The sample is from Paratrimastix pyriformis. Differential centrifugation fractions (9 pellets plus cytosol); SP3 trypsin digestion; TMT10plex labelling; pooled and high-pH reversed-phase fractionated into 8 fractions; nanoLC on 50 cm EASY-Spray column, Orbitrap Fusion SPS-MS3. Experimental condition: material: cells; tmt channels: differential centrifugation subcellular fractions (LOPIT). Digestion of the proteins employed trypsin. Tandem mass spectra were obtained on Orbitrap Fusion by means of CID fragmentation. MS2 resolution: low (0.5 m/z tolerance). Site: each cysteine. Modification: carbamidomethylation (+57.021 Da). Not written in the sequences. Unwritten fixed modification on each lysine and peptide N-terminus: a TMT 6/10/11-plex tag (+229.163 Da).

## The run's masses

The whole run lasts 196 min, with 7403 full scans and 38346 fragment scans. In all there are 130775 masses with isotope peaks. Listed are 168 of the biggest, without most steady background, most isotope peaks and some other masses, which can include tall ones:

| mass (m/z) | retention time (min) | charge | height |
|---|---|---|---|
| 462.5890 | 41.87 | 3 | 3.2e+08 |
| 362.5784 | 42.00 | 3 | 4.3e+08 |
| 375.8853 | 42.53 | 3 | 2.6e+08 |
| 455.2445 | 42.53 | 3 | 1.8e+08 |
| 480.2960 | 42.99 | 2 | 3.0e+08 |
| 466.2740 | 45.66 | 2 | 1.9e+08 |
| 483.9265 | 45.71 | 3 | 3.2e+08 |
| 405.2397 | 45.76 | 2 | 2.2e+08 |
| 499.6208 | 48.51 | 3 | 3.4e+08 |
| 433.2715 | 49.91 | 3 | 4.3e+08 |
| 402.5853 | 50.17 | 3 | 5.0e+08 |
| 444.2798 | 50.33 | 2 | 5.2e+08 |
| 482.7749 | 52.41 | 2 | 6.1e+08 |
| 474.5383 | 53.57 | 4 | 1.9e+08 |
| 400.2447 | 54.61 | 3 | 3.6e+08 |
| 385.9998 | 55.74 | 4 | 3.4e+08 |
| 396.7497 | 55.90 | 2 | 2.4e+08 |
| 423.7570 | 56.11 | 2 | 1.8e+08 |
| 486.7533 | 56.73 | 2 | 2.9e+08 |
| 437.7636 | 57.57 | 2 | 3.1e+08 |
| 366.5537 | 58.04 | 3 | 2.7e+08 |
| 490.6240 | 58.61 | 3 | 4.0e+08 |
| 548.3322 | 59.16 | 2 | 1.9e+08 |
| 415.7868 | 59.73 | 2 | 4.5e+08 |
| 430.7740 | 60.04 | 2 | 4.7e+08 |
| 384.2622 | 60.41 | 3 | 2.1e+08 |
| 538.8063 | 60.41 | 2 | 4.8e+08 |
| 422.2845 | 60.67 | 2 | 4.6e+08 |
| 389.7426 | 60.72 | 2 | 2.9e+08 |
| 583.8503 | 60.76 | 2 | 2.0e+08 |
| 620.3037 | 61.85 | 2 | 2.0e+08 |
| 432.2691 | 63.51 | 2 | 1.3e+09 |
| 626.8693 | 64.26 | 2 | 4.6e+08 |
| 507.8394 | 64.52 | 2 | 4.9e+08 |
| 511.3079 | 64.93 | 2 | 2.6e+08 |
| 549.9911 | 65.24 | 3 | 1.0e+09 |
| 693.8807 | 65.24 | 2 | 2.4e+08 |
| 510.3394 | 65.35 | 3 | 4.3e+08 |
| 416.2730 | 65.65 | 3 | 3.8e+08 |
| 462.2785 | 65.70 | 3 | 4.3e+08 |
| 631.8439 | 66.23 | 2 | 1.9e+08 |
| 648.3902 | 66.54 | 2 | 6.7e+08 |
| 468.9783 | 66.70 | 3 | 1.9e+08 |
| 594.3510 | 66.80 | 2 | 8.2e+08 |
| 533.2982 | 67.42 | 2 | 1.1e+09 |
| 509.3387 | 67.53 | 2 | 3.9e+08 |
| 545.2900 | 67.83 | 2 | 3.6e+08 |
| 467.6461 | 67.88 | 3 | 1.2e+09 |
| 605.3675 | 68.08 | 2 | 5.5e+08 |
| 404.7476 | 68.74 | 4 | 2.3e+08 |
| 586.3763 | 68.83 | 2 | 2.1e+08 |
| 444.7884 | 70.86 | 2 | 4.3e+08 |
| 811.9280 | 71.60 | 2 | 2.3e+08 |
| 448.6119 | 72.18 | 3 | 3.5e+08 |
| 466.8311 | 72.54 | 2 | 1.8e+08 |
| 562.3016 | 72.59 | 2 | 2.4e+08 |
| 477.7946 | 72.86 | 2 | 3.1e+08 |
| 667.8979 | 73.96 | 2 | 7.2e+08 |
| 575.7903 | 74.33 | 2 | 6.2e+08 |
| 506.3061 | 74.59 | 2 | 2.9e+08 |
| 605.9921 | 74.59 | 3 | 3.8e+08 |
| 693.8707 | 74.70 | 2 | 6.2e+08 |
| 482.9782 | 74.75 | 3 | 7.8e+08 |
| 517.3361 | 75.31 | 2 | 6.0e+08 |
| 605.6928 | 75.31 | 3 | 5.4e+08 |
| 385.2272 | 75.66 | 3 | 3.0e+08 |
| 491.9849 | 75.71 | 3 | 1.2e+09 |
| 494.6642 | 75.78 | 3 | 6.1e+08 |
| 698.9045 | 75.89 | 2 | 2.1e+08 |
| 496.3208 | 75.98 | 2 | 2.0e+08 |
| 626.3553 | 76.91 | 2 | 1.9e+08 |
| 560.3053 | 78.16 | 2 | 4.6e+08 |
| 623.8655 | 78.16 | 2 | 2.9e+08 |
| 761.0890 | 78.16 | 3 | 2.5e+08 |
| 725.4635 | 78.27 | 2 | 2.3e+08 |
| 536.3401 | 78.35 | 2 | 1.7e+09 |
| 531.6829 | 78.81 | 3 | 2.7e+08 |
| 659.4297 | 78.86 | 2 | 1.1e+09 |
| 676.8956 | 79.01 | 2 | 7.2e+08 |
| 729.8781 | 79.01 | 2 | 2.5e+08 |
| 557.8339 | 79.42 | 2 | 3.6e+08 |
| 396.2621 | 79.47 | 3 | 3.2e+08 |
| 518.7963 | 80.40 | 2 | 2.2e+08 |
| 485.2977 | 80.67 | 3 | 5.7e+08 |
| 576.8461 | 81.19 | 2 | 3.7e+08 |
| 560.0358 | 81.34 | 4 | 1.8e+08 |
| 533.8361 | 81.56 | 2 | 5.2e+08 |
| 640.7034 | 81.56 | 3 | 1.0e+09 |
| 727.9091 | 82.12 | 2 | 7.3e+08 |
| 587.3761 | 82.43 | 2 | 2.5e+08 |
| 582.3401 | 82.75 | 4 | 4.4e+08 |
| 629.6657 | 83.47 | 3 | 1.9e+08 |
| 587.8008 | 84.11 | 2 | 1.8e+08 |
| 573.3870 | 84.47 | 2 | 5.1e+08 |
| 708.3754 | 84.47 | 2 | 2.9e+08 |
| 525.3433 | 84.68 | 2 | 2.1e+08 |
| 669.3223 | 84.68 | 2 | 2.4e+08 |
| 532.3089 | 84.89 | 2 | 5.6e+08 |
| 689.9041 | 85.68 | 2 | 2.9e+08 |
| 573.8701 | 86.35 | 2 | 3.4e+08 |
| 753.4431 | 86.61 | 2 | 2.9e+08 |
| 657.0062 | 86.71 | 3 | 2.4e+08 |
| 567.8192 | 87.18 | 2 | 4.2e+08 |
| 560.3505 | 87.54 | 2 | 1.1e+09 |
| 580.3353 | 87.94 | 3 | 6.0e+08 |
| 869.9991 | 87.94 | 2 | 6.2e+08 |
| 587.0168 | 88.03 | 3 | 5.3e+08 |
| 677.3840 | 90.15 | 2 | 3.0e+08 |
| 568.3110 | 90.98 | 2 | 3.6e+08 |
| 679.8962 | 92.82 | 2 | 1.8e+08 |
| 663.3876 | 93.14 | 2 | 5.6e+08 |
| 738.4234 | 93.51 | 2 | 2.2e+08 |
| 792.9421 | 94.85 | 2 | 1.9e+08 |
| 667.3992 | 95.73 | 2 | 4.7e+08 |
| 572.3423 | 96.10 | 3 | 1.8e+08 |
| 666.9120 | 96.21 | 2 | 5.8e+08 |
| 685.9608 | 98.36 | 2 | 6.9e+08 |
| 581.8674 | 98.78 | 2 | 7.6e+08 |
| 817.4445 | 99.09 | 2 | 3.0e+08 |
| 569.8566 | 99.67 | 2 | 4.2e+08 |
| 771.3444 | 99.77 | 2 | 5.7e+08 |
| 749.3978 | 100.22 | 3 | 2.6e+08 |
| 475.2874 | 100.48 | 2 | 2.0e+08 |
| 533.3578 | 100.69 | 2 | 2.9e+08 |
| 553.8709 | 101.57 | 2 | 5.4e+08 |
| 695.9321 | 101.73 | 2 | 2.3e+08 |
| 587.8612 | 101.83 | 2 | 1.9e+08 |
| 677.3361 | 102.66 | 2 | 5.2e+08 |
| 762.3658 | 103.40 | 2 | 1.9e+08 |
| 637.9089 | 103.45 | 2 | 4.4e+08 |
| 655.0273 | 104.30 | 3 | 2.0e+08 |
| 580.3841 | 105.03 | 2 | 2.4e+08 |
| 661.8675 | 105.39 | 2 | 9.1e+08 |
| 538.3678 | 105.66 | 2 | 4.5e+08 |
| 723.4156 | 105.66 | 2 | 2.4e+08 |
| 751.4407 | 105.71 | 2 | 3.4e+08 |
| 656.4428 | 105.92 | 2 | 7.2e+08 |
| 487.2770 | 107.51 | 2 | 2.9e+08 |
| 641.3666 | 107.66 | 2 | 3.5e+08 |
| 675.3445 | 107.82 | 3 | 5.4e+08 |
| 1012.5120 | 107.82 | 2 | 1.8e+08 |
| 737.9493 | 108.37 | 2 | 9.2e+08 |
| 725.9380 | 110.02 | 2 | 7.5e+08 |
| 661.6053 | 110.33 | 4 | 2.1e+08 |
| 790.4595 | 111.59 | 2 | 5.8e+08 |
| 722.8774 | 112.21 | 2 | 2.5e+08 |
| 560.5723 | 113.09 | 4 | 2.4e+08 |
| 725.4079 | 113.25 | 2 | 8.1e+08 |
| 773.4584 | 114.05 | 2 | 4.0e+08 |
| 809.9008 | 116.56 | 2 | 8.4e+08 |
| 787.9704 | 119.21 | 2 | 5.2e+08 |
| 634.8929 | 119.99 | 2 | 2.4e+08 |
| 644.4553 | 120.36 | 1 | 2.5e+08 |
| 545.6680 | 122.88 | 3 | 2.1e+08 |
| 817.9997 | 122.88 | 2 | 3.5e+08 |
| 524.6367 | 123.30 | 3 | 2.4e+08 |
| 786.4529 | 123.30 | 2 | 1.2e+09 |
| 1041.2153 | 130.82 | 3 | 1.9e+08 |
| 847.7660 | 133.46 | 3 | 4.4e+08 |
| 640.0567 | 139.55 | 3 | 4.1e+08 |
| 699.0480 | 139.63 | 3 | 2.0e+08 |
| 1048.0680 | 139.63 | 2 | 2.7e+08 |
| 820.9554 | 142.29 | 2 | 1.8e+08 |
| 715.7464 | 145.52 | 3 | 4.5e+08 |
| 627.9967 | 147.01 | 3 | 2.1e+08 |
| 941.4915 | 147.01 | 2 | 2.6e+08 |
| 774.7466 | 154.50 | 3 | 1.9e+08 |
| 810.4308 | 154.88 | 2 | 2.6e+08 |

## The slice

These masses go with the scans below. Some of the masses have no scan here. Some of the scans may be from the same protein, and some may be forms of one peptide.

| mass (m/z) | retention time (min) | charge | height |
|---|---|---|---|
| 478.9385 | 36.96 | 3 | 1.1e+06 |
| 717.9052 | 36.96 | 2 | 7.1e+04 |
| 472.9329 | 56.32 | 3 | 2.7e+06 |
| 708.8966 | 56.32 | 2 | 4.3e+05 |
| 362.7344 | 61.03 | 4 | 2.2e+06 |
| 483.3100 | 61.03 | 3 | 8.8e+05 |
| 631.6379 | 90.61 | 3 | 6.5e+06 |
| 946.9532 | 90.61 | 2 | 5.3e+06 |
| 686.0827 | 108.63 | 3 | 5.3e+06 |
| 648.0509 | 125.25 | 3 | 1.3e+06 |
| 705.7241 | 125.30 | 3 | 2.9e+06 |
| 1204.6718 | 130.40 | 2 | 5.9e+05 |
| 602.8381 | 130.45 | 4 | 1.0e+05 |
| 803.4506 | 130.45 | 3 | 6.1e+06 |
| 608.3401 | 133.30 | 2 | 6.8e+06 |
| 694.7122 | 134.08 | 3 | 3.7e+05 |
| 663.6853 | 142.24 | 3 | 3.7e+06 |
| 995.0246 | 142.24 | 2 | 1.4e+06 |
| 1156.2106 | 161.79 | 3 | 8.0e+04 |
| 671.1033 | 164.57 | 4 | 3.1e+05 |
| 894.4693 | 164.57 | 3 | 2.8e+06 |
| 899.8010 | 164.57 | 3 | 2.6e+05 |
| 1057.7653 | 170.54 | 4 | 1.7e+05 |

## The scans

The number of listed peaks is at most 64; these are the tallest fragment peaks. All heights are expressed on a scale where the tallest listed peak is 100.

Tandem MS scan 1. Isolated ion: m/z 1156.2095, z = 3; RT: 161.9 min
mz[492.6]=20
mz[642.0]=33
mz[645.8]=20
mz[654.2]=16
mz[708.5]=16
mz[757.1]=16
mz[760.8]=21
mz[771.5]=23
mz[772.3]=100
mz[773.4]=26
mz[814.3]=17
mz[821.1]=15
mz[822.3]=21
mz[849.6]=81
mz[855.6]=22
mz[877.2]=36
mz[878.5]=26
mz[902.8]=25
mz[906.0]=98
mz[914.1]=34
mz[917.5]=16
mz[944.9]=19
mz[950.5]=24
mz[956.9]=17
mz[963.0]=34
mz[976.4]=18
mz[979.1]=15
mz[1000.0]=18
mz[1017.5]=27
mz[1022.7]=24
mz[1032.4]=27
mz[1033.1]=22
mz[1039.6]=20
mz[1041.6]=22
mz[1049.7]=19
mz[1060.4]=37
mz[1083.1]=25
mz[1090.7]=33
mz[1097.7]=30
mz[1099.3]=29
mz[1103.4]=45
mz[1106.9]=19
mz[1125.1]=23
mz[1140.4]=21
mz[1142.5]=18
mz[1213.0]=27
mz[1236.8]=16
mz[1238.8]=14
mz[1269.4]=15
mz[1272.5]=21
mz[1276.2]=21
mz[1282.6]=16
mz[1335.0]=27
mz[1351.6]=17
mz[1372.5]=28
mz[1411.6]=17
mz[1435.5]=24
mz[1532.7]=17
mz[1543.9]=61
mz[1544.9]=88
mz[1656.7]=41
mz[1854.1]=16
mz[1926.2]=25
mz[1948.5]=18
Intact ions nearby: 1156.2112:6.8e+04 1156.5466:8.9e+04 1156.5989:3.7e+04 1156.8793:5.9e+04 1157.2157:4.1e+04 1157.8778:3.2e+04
Best hit: EQYTAEACVMEVGIIPGNYESFMSDLQR 0.90
Annotated peaks: 492.6 y8²⁺ | 849.6 b13²⁺ | 906.0 b14²⁺ | 914.1 y16²⁺ | 1022.7 b7 | 1039.6 b17²⁺ | 1543.9 y13 | 1656.7 y14 | 1926.2 y17

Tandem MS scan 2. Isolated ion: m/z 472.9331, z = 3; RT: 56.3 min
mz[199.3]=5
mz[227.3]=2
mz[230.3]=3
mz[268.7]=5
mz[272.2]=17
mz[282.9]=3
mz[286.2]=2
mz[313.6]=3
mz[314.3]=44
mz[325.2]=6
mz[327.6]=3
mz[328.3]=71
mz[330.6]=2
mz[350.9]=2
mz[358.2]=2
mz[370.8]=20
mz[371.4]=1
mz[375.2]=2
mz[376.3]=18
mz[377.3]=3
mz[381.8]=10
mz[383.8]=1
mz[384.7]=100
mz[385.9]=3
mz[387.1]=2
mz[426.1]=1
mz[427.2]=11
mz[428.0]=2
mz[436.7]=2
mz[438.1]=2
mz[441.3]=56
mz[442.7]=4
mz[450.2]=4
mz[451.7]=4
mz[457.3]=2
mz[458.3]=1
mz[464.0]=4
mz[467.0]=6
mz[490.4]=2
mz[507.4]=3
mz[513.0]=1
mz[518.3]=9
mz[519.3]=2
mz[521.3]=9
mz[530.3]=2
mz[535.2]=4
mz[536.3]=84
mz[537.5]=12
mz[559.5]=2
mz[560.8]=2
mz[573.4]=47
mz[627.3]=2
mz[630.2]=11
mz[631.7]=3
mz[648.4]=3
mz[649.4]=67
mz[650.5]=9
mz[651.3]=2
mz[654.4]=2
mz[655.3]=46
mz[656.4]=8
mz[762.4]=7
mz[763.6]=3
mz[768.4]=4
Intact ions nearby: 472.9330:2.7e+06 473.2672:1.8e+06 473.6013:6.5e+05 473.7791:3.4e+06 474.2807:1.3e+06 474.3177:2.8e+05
Best hit: QCHLLCK 0.99
Annotated peaks: 325.2 y3²⁺ | 328.3 b3²⁺ | 376.3 y1 | 377.3 y1 M+1 | 381.8 y4²⁺ | 384.7 b4²⁺ | 441.3 b5²⁺ | 518.3 b2 | 521.3 b6²⁺ | 530.3 y6²⁺ | 536.3 y2 | 537.5 y2 M+1 | 649.4 y3 | 650.5 y3 M+1 | 655.3 b3 | 656.4 b3 M+1 | 762.4 y4 | 763.6 y4 M+1 | 768.4 b4

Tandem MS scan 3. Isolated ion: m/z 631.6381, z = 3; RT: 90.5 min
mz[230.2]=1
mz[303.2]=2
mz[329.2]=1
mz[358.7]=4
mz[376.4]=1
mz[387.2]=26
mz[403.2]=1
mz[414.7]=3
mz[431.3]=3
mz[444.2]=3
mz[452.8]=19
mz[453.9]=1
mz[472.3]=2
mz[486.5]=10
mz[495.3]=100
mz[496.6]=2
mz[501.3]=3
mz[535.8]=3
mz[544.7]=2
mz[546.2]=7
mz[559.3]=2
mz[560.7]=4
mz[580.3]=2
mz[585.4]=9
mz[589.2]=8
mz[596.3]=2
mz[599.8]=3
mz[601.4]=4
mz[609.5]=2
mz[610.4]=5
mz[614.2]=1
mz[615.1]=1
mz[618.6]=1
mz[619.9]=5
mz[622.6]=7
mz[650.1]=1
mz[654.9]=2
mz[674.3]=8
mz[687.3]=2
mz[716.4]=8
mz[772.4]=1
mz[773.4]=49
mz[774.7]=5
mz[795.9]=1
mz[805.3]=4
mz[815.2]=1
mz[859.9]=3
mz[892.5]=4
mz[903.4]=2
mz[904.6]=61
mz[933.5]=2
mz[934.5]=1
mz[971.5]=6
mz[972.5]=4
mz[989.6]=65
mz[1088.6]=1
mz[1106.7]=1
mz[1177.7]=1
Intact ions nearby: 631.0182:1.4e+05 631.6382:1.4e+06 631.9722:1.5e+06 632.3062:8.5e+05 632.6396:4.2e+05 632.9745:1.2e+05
Best hit: GQGLMGMPSMQDQQR 0.99
Annotated peaks: 387.2 a2 | 431.3 y3 | 452.8 b7²⁺ | 486.5 y8-H2O²⁺ | 495.3 y8²⁺ | 501.3 b8²⁺ | 535.8 b9-H2O²⁺ | 546.2 y4 | 560.7 y9²⁺ | 580.3 y10-H2O²⁺ | 585.4 b4 | 589.2 y10²⁺ | 601.4 b10-H2O²⁺ | 610.4 b10²⁺ | 654.9 y11²⁺ | 674.3 y5 | 716.4 b5 | 773.4 b6 | 805.3 y6 | 859.9 b14²⁺ | 892.5 y7 | 904.6 b7 | 971.5 y8-H2O | 972.5 y8-H2O M+1 | 989.6 y8

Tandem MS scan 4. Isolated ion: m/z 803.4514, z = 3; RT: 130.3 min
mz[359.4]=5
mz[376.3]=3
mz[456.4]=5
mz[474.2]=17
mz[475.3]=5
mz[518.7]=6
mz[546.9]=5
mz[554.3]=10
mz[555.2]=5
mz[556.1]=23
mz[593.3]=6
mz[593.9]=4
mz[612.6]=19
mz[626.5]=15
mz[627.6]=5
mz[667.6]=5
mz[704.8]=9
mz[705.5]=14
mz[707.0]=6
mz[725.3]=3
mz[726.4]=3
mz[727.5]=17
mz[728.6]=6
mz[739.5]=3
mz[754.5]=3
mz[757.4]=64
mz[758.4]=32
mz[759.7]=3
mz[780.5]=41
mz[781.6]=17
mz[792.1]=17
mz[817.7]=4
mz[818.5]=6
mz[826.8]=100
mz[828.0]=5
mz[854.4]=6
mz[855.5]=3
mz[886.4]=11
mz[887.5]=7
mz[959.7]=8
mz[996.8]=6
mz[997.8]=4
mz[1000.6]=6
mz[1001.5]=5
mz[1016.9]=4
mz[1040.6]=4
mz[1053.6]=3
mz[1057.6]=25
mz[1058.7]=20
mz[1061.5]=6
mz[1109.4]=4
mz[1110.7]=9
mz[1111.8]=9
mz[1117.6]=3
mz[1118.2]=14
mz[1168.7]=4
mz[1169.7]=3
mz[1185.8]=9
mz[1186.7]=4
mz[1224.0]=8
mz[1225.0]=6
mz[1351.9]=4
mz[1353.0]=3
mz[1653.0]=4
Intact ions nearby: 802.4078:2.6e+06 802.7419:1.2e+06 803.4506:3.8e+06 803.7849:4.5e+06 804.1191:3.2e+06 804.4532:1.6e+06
Best hit: LLGITAPTGGLQGNEPSVDAIR 0.99
Annotated peaks: 359.4 y3 | 474.2 y4 | 475.3 y4 M+1 | 556.1 b10²⁺ | 593.3 y11²⁺ | 612.6 b11²⁺ | 626.5 b4 | 627.6 b4 M+1 | 667.6 b12-H2O²⁺ | 704.8 b13²⁺ | 707.0 y14²⁺ | 727.5 b5 | 728.6 b5 M+1 | 739.5 y7-H2O | 757.4 y7 or y15²⁺ | 780.5 b6-H2O | 781.6 b6-H2O M+1 | 817.7 b15-H2O²⁺ | 826.8 b15²⁺ | 886.4 y8 | 887.5 y8 M+1 | 996.8 b8 | 997.8 b8 M+1 | 1000.6 y9 | 1053.6 b9 | 1057.6 y10 | 1058.7 y10 M+1 | 1110.7 b10 | 1117.6 b21²⁺ | 1185.8 y11 | 1186.7 y11 M+1 | 1224.0 b11 | 1225.0 b11 M+1 | 1351.9 b12 | 1353.0 b12 M+1

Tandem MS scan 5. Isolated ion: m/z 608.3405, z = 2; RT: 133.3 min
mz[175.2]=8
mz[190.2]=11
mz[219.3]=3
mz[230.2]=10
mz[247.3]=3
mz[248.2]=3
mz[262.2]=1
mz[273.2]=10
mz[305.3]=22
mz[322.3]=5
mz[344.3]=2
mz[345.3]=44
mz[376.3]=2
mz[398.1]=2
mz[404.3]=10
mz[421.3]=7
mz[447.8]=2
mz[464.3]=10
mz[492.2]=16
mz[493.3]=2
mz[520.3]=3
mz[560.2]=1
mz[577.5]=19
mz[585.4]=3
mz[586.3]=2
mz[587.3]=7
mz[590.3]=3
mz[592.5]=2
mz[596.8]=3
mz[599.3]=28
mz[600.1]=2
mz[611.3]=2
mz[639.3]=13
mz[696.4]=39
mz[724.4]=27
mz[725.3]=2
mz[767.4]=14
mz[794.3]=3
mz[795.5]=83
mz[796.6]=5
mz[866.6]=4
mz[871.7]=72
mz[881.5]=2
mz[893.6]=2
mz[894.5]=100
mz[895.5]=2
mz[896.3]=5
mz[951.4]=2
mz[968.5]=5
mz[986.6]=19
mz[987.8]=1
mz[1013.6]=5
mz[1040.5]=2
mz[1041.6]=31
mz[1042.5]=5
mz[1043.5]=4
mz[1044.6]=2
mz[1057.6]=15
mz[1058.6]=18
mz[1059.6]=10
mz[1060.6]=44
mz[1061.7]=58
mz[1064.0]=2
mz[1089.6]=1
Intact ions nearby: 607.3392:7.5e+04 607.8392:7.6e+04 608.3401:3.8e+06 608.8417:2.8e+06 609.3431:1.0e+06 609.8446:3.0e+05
Best hit: DFFGVVFR 0.99
Annotated peaks: 175.2 y1 | 305.3 y2-NH3 | 322.3 y2 | 345.3 b1 | 404.3 y3-NH3 | 421.3 y3 | 464.3 a2 | 492.2 b2 | 493.3 b2 M+1 | 520.3 y4 | 577.5 y5 | 599.3 prec-H2O²⁺ | 639.3 b3 | 696.4 b4 | 724.4 y6 | 725.3 y6 M+1 | 795.5 b5 | 796.6 b5 M+1 | 866.6 a6 | 871.7 y7 | 894.5 b6 | 895.5 b6 M+1 | 1013.6 a7 | 1041.6 b7 | 1042.5 b7 M+1

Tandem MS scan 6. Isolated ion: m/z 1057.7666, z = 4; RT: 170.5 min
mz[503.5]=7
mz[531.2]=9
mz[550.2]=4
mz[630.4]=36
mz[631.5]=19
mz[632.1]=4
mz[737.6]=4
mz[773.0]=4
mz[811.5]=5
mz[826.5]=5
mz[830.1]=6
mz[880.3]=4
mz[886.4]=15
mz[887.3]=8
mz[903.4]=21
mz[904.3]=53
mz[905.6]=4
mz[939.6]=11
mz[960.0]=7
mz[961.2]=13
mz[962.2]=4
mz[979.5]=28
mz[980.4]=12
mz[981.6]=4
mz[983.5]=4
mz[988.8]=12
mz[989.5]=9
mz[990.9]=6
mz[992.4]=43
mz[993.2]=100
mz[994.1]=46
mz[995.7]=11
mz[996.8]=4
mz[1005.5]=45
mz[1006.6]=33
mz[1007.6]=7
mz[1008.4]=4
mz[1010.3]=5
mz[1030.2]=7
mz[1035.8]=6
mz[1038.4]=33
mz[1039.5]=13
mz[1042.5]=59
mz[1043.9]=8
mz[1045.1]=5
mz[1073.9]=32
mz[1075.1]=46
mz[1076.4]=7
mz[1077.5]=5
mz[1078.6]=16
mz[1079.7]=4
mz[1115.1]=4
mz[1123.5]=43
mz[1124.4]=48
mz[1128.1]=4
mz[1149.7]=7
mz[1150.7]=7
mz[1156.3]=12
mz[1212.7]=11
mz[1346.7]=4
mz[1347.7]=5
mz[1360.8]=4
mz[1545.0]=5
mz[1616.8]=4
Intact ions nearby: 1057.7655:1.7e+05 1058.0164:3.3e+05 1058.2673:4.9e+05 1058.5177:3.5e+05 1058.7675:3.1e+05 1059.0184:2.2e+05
Best hit: GMIVPCQESELANFLGVAVPDPPESGAEVPATWSCAGR 0.90
Annotated peaks: 531.2 b3 | 550.2 y5 | 630.4 b4 | 631.5 b4 M+1 | 886.4 y17²⁺ | 903.4 b14²⁺ | 983.5 y19-H2O²⁺ | 988.8 b16²⁺ | 992.4 y19²⁺ | 1005.5 y9 | 1006.6 y9 M+1 | 1123.5 b19²⁺ | 1360.8 b10

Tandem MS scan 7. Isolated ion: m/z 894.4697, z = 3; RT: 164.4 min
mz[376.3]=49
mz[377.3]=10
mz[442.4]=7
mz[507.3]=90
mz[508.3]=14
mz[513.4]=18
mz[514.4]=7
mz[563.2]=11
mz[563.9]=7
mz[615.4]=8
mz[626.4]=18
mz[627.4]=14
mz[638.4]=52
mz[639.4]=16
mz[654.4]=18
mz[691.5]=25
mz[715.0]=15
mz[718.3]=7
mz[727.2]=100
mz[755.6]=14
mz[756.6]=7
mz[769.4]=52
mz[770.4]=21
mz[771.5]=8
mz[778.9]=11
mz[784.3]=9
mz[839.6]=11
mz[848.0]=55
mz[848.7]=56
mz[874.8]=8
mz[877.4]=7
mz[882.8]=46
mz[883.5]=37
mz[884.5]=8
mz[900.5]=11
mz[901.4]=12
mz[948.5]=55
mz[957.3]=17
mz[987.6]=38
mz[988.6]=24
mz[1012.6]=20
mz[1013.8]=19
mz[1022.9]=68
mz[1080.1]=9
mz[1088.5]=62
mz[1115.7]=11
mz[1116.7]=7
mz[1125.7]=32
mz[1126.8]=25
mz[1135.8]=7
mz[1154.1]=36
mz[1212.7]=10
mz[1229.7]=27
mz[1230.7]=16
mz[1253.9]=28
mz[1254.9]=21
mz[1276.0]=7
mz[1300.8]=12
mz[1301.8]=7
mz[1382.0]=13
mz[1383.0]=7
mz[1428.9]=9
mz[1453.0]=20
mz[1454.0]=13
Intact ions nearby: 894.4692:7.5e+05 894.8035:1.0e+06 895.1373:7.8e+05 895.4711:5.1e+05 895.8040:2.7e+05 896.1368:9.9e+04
Best hit: IAVIEQELQQANQSMMMMK 0.99
Annotated peaks: 376.3 y1 | 377.3 y1 M+1 | 507.3 y2 | 508.3 y2 M+1 | 513.4 b3 | 514.4 b3 M+1 | 615.4 y8²⁺ | 626.4 b4 | 638.4 y3 | 639.4 y3 M+1 | 691.5 b10²⁺ | 715.0 y10²⁺ | 727.2 b11²⁺ | 755.6 b5 | 756.6 b5 M+1 | 769.4 y4 | 770.4 y4 M+1 | 778.9 y11²⁺ | 784.3 b12²⁺ | 848.0 b13²⁺ | 882.8 b14-H2O²⁺ | 900.5 y5 | 957.3 b15²⁺ | 987.6 y6 | 988.6 y6 M+1 | 1012.6 b7 | 1022.9 b16²⁺ | 1088.5 b17²⁺ | 1115.7 y7 | 1116.7 y7 M+1 | 1125.7 b8 | 1126.8 b8 M+1 | 1229.7 y8 | 1230.7 y8 M+1 | 1253.9 b9 | 1254.9 b9 M+1 | 1300.8 y9 | 1301.8 y9 M+1 | 1382.0 b10 | 1383.0 b10 M+1 | 1428.9 y10 | 1453.0 b11 | 1454.0 b11 M+1

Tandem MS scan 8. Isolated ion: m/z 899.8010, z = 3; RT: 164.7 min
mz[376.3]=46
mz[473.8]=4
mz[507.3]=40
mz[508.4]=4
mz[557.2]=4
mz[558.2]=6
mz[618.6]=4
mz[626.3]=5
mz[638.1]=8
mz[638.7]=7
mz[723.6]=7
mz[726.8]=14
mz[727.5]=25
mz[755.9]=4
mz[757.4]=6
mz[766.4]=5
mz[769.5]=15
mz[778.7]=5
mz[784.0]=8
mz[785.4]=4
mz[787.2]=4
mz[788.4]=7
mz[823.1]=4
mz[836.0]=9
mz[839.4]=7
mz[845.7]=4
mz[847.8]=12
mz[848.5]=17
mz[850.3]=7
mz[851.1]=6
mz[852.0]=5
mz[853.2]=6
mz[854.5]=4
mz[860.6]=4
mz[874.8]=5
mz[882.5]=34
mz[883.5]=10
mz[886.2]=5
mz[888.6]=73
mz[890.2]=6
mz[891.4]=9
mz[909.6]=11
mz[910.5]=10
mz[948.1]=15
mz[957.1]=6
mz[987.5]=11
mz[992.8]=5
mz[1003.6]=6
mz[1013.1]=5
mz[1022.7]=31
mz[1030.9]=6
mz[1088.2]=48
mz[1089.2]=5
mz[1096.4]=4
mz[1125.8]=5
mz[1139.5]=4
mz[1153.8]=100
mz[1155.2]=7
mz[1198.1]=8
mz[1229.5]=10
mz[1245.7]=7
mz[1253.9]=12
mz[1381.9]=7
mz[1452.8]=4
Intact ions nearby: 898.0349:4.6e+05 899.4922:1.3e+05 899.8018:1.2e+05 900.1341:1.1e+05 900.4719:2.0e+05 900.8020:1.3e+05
Best hit: IAVIEQELQQANQSMM(ox)MMK 0.40; IAVIEQELQQANQSM(ox)MMMK 0.35; IAVIEQELQQANQSMMM(ox)MK 0.25
The doubt is over which residue is modified.
Annotated peaks for the first candidate: 376.3 y1 | 507.3 y2 | 508.4 y2 M+1 | 626.3 b4 | 726.8 b11²⁺ | 784.0 b12²⁺ | 785.4 y4 | 847.8 b13²⁺ | 882.5 b14-H2O²⁺ | 891.4 b14²⁺ | 948.1 b15-H2O²⁺ | 957.1 b15²⁺ | 1003.6 y6 | 1125.8 b8 | 1245.7 y8 | 1253.9 b9 | 1381.9 b10 | 1452.8 b11

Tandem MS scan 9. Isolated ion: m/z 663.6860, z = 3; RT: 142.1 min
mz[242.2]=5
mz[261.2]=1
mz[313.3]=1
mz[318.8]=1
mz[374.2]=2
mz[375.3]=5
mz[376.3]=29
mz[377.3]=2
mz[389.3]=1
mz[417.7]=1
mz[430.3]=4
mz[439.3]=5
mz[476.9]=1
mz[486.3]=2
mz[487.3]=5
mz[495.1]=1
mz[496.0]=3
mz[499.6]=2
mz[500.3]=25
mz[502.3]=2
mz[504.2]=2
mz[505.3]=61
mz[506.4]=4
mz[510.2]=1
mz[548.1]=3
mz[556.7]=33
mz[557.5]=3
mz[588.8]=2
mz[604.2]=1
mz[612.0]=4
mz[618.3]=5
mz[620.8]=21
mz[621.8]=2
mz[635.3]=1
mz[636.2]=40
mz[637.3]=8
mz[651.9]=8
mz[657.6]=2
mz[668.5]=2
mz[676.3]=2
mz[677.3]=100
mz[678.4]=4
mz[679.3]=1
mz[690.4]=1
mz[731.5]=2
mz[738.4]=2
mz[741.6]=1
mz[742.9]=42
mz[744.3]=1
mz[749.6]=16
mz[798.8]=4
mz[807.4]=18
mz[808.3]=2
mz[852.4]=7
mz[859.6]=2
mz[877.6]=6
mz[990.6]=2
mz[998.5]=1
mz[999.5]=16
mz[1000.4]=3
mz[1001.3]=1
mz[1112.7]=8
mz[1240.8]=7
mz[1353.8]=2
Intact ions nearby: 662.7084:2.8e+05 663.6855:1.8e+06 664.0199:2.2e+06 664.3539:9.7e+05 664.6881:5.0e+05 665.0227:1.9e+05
Best hit: DYETNFLQLMEK 0.99
Annotated peaks: 375.3 y4²⁺ | 376.3 y1 | 377.3 y1 M+1 | 439.3 y5²⁺ | 496.0 y6²⁺ | 500.3 b6²⁺ | 505.3 y2 | 506.4 y2 M+1 | 556.7 b7²⁺ | 612.0 b8-H2O²⁺ | 618.3 y3-H2O | 620.8 b8²⁺ | 636.2 y3 | 677.3 b9²⁺ or y9²⁺ | 742.9 b10²⁺ | 749.6 y4 | 807.4 b11²⁺ | 852.4 b5 | 877.6 y5 | 999.5 b6 | 1000.4 b6 M+1 | 1112.7 b7 | 1240.8 b8

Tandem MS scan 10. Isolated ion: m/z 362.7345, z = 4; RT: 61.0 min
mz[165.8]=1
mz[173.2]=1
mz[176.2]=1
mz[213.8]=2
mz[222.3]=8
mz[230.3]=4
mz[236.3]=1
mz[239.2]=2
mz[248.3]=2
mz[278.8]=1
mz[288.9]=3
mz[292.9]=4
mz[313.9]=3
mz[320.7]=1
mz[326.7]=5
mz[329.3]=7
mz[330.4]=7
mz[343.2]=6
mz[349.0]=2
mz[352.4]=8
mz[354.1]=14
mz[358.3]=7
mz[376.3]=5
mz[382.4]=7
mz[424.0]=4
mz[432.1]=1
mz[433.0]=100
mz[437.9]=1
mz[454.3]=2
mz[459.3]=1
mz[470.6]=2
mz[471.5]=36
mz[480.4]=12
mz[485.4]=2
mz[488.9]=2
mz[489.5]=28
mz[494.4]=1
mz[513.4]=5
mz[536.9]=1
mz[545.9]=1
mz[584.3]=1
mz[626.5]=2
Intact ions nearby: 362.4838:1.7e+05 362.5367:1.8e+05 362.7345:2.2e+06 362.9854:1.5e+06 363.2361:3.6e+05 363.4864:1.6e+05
Best hit: QILTHIHK 0.99
Annotated peaks: 313.9 y3²⁺ | 352.4 b7-H2O³⁺ | 376.3 y1 | 382.4 y4²⁺ | 433.0 y5²⁺ | 471.5 b2 | 480.4 y6-H2O²⁺ | 489.5 y6²⁺ | 513.4 y2

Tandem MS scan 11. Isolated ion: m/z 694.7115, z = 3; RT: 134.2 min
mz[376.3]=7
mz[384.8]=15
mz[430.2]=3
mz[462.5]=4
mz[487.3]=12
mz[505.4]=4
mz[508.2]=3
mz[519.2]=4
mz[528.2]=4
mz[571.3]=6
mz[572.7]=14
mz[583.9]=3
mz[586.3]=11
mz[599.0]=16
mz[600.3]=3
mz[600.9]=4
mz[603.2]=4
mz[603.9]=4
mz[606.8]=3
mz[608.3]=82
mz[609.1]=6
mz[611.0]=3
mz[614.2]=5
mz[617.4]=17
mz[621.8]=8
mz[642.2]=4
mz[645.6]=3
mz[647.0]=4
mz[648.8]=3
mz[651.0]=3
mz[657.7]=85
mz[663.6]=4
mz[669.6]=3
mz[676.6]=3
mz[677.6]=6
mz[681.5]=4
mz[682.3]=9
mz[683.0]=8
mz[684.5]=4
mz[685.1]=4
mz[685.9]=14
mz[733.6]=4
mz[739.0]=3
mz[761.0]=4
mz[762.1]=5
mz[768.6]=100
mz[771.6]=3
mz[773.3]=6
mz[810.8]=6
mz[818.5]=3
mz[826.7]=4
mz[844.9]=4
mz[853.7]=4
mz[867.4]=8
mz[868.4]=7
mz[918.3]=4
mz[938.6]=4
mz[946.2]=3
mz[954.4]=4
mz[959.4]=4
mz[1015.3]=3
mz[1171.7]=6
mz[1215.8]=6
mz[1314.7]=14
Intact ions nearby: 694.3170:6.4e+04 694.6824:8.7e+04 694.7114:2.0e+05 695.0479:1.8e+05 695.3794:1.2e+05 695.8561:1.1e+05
Best hit: SATGAPWDEAVPAIGAALR 0.99
Annotated peaks: 384.8 y8²⁺ | 487.3 y5 | 572.7 b9²⁺ | 608.3 b10²⁺ | 617.4 b5 | 657.7 b11²⁺ | 768.6 y8 | 938.6 y10 | 1215.8 b10 | 1314.7 b11

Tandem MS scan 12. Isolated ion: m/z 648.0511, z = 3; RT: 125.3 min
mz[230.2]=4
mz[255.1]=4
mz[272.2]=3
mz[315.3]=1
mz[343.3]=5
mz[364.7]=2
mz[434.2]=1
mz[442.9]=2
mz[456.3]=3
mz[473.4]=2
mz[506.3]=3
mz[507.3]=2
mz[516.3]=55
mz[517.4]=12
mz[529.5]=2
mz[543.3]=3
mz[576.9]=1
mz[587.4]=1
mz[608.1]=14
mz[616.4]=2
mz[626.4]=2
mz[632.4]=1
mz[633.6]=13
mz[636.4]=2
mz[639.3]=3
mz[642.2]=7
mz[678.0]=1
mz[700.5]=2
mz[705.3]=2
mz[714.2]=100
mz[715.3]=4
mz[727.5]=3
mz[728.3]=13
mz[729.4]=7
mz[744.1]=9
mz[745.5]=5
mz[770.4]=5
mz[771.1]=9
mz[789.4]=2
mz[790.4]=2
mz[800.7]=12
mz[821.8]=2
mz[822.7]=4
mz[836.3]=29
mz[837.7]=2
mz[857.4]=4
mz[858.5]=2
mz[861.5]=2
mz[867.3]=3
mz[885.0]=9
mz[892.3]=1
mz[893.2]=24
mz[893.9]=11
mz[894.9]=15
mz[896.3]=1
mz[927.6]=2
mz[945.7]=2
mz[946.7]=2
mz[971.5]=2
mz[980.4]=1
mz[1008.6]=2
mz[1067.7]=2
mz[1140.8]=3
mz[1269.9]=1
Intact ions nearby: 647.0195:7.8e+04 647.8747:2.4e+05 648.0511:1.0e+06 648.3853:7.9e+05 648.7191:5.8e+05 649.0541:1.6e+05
Best hit: LLSTTLSIRPDLMPR 0.99
Annotated peaks: 255.1 y2-NH3 | 272.2 y2 | 343.3 b1 | 456.3 b2 | 516.3 y4 | 517.4 y4 M+1 | 543.3 b3 | 608.1 b9²⁺ | 626.4 b4-H2O | 642.2 prec-H2O³⁺ | 714.2 b11²⁺ | 727.5 b5-H2O | 728.3 y6 | 729.4 y6 M+1 | 744.1 y13²⁺ | 745.5 b5 | 770.4 b12²⁺ | 800.7 y14²⁺ | 836.3 b13²⁺ | 927.6 b7-H2O | 945.7 b7

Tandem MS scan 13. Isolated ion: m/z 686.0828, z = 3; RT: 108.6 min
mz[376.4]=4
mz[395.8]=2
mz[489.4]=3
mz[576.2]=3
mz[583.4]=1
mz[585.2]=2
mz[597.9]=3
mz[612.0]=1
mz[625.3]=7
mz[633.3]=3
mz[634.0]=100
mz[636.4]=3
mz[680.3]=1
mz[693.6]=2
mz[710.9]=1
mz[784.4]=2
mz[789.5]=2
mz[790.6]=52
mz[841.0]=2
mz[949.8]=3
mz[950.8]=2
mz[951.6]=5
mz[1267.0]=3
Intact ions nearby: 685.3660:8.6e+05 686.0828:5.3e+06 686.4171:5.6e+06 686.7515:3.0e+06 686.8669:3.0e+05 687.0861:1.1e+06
Best hit: TLRPINLNDPGFIK 0.99
Annotated peaks: 376.4 y1 | 489.4 y2 | 634.0 b9²⁺ | 636.4 y3 | 693.6 y4 | 784.4 b12²⁺ | 790.6 y5 | 1267.0 b9

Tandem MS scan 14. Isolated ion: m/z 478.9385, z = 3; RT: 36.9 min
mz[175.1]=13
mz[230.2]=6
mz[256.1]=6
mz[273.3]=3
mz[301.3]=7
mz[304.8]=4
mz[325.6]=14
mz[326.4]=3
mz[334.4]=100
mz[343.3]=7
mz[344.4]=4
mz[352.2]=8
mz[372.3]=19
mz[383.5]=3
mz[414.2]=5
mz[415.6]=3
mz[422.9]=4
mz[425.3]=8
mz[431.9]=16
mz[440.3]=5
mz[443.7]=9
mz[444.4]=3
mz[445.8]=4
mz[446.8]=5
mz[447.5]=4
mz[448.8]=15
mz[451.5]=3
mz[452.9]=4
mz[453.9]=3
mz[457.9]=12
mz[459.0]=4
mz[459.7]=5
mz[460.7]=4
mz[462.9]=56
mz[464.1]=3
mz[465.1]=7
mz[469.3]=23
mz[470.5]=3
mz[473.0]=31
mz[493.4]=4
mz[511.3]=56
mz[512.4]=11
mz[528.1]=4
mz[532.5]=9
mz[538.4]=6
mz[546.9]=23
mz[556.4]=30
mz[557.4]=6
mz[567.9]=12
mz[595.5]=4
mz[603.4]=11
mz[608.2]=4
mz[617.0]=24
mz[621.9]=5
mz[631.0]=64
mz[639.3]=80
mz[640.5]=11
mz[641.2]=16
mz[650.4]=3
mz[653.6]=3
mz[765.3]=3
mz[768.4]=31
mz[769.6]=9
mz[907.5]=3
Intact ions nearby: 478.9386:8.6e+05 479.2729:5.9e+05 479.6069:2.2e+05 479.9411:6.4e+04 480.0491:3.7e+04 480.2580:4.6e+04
Best hit: AAPSPDRPAPAR 0.99
Annotated peaks: 175.1 y1 | 301.3 b1 | 334.4 y6²⁺ | 343.3 y3 | 372.3 b2 | 414.2 y4 | 440.3 y8²⁺ | 462.9 b7²⁺ | 469.3 b3 | 473.0 prec-H2O³⁺ | 511.3 y5 | 512.4 y5 M+1 | 532.5 y10²⁺ | 546.9 b9²⁺ | 556.4 b4 | 557.4 b4 M+1 | 567.9 y11²⁺ | 595.5 b10²⁺ | 631.0 b11²⁺ | 650.4 y6-NH3 | 768.4 b6 | 769.6 b6 M+1 | 907.5 b7-NH3

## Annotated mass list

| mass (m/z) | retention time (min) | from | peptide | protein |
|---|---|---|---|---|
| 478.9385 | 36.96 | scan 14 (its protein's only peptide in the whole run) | AAPSPDRPAPAR | Transmembrane protein (A0ABQ8UQL7) (rests on one peptide) |
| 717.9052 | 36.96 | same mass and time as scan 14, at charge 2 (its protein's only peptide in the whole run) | AAPSPDRPAPAR | Transmembrane protein (A0ABQ8UQL7) (rests on one peptide) |
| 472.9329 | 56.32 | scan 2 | QCHLLCK | WSC domain-containing protein (A0ABQ8U7M6) |
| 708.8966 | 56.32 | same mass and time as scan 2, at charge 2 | QCHLLCK | WSC domain-containing protein (A0ABQ8U7M6) |
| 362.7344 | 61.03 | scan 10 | QILTHIHK | rRNA metabolism protein (A0ABQ8UPC4) |
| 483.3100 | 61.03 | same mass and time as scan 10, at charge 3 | QILTHIHK | rRNA metabolism protein (A0ABQ8UPC4) |
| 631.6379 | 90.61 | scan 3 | GQGLMGMPSMQDQQR | Calcium load-activated calcium channel (A0ABQ8UKJ5) |
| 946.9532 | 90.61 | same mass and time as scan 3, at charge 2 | GQGLMGMPSMQDQQR | Calcium load-activated calcium channel (A0ABQ8UKJ5) |
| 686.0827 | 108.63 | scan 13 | TLRPINLNDPGFIK | 18S rRNA biogenesis protein (A0ABQ8UEM5) |
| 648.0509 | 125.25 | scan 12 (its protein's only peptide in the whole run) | LLSTTLSIRPDLMPR | Spore coat protein H (A0ABQ8UHU1) (rests on one peptide) |
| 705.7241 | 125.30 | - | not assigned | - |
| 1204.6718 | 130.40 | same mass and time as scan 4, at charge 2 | LLGITAPTGGLQGNEPSVDAIR | 18S rRNA biogenesis protein (A0ABQ8UEM5) |
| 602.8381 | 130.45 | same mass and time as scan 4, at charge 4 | LLGITAPTGGLQGNEPSVDAIR | 18S rRNA biogenesis protein (A0ABQ8UEM5) |
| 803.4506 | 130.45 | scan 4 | LLGITAPTGGLQGNEPSVDAIR | 18S rRNA biogenesis protein (A0ABQ8UEM5) |
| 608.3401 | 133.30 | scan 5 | DFFGVVFR | 18S rRNA biogenesis protein (A0ABQ8UEM5) |
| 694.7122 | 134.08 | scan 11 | SATGAPWDEAVPAIGAALR | 18S rRNA biogenesis protein (A0ABQ8UEM5) |
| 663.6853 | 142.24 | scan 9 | DYETNFLQLMEK | 18S rRNA biogenesis protein (A0ABQ8UEM5) |
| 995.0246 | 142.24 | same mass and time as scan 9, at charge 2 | DYETNFLQLMEK | 18S rRNA biogenesis protein (A0ABQ8UEM5) |
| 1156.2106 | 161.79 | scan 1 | EQYTAEACVMEVGIIPGNYESFMSDLQR | rRNA metabolism protein (A0ABQ8UPC4) |
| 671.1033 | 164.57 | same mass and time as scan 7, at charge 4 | IAVIEQELQQANQSMMMMK | Calcium load-activated calcium channel (A0ABQ8UKJ5) |
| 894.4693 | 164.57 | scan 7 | IAVIEQELQQANQSMMMMK | Calcium load-activated calcium channel (A0ABQ8UKJ5) |
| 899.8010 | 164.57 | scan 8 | IAVIEQELQQANQSMM(ox)MMK (site uncertain) | Calcium load-activated calcium channel (A0ABQ8UKJ5) |
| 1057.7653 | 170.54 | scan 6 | GMIVPCQESELANFLGVAVPDPPESGAEVPATWSCAGR | WSC domain-containing protein (A0ABQ8U7M6) |

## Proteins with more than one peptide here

- Scans 1 and 10: 2 peptides of rRNA metabolism protein (PAPYR_4666, A0ABQ8UPC4). These scans cover residues 138-145 and 226-253 of its 1019 residues.
- Scans 2 and 6: 2 peptides of WSC domain-containing protein (PAPYR_10988, A0ABQ8U7M6). These scans cover residues 54-60 and 265-302 of its 396 residues.
- Scans 3, 7 and 8: 2 peptides of Calcium load-activated calcium channel (PAPYR_5230, A0ABQ8UKJ5). These scans cover residues 66-84 and 166-180 of its 180 residues.
- Scans 4, 5, 9, 11 and 13: 5 peptides of 18S rRNA biogenesis protein (PAPYR_6717, A0ABQ8UEM5). These scans cover residues 40-51, 111-132, 174-187, 327-334 and 784-802 of its 979 residues.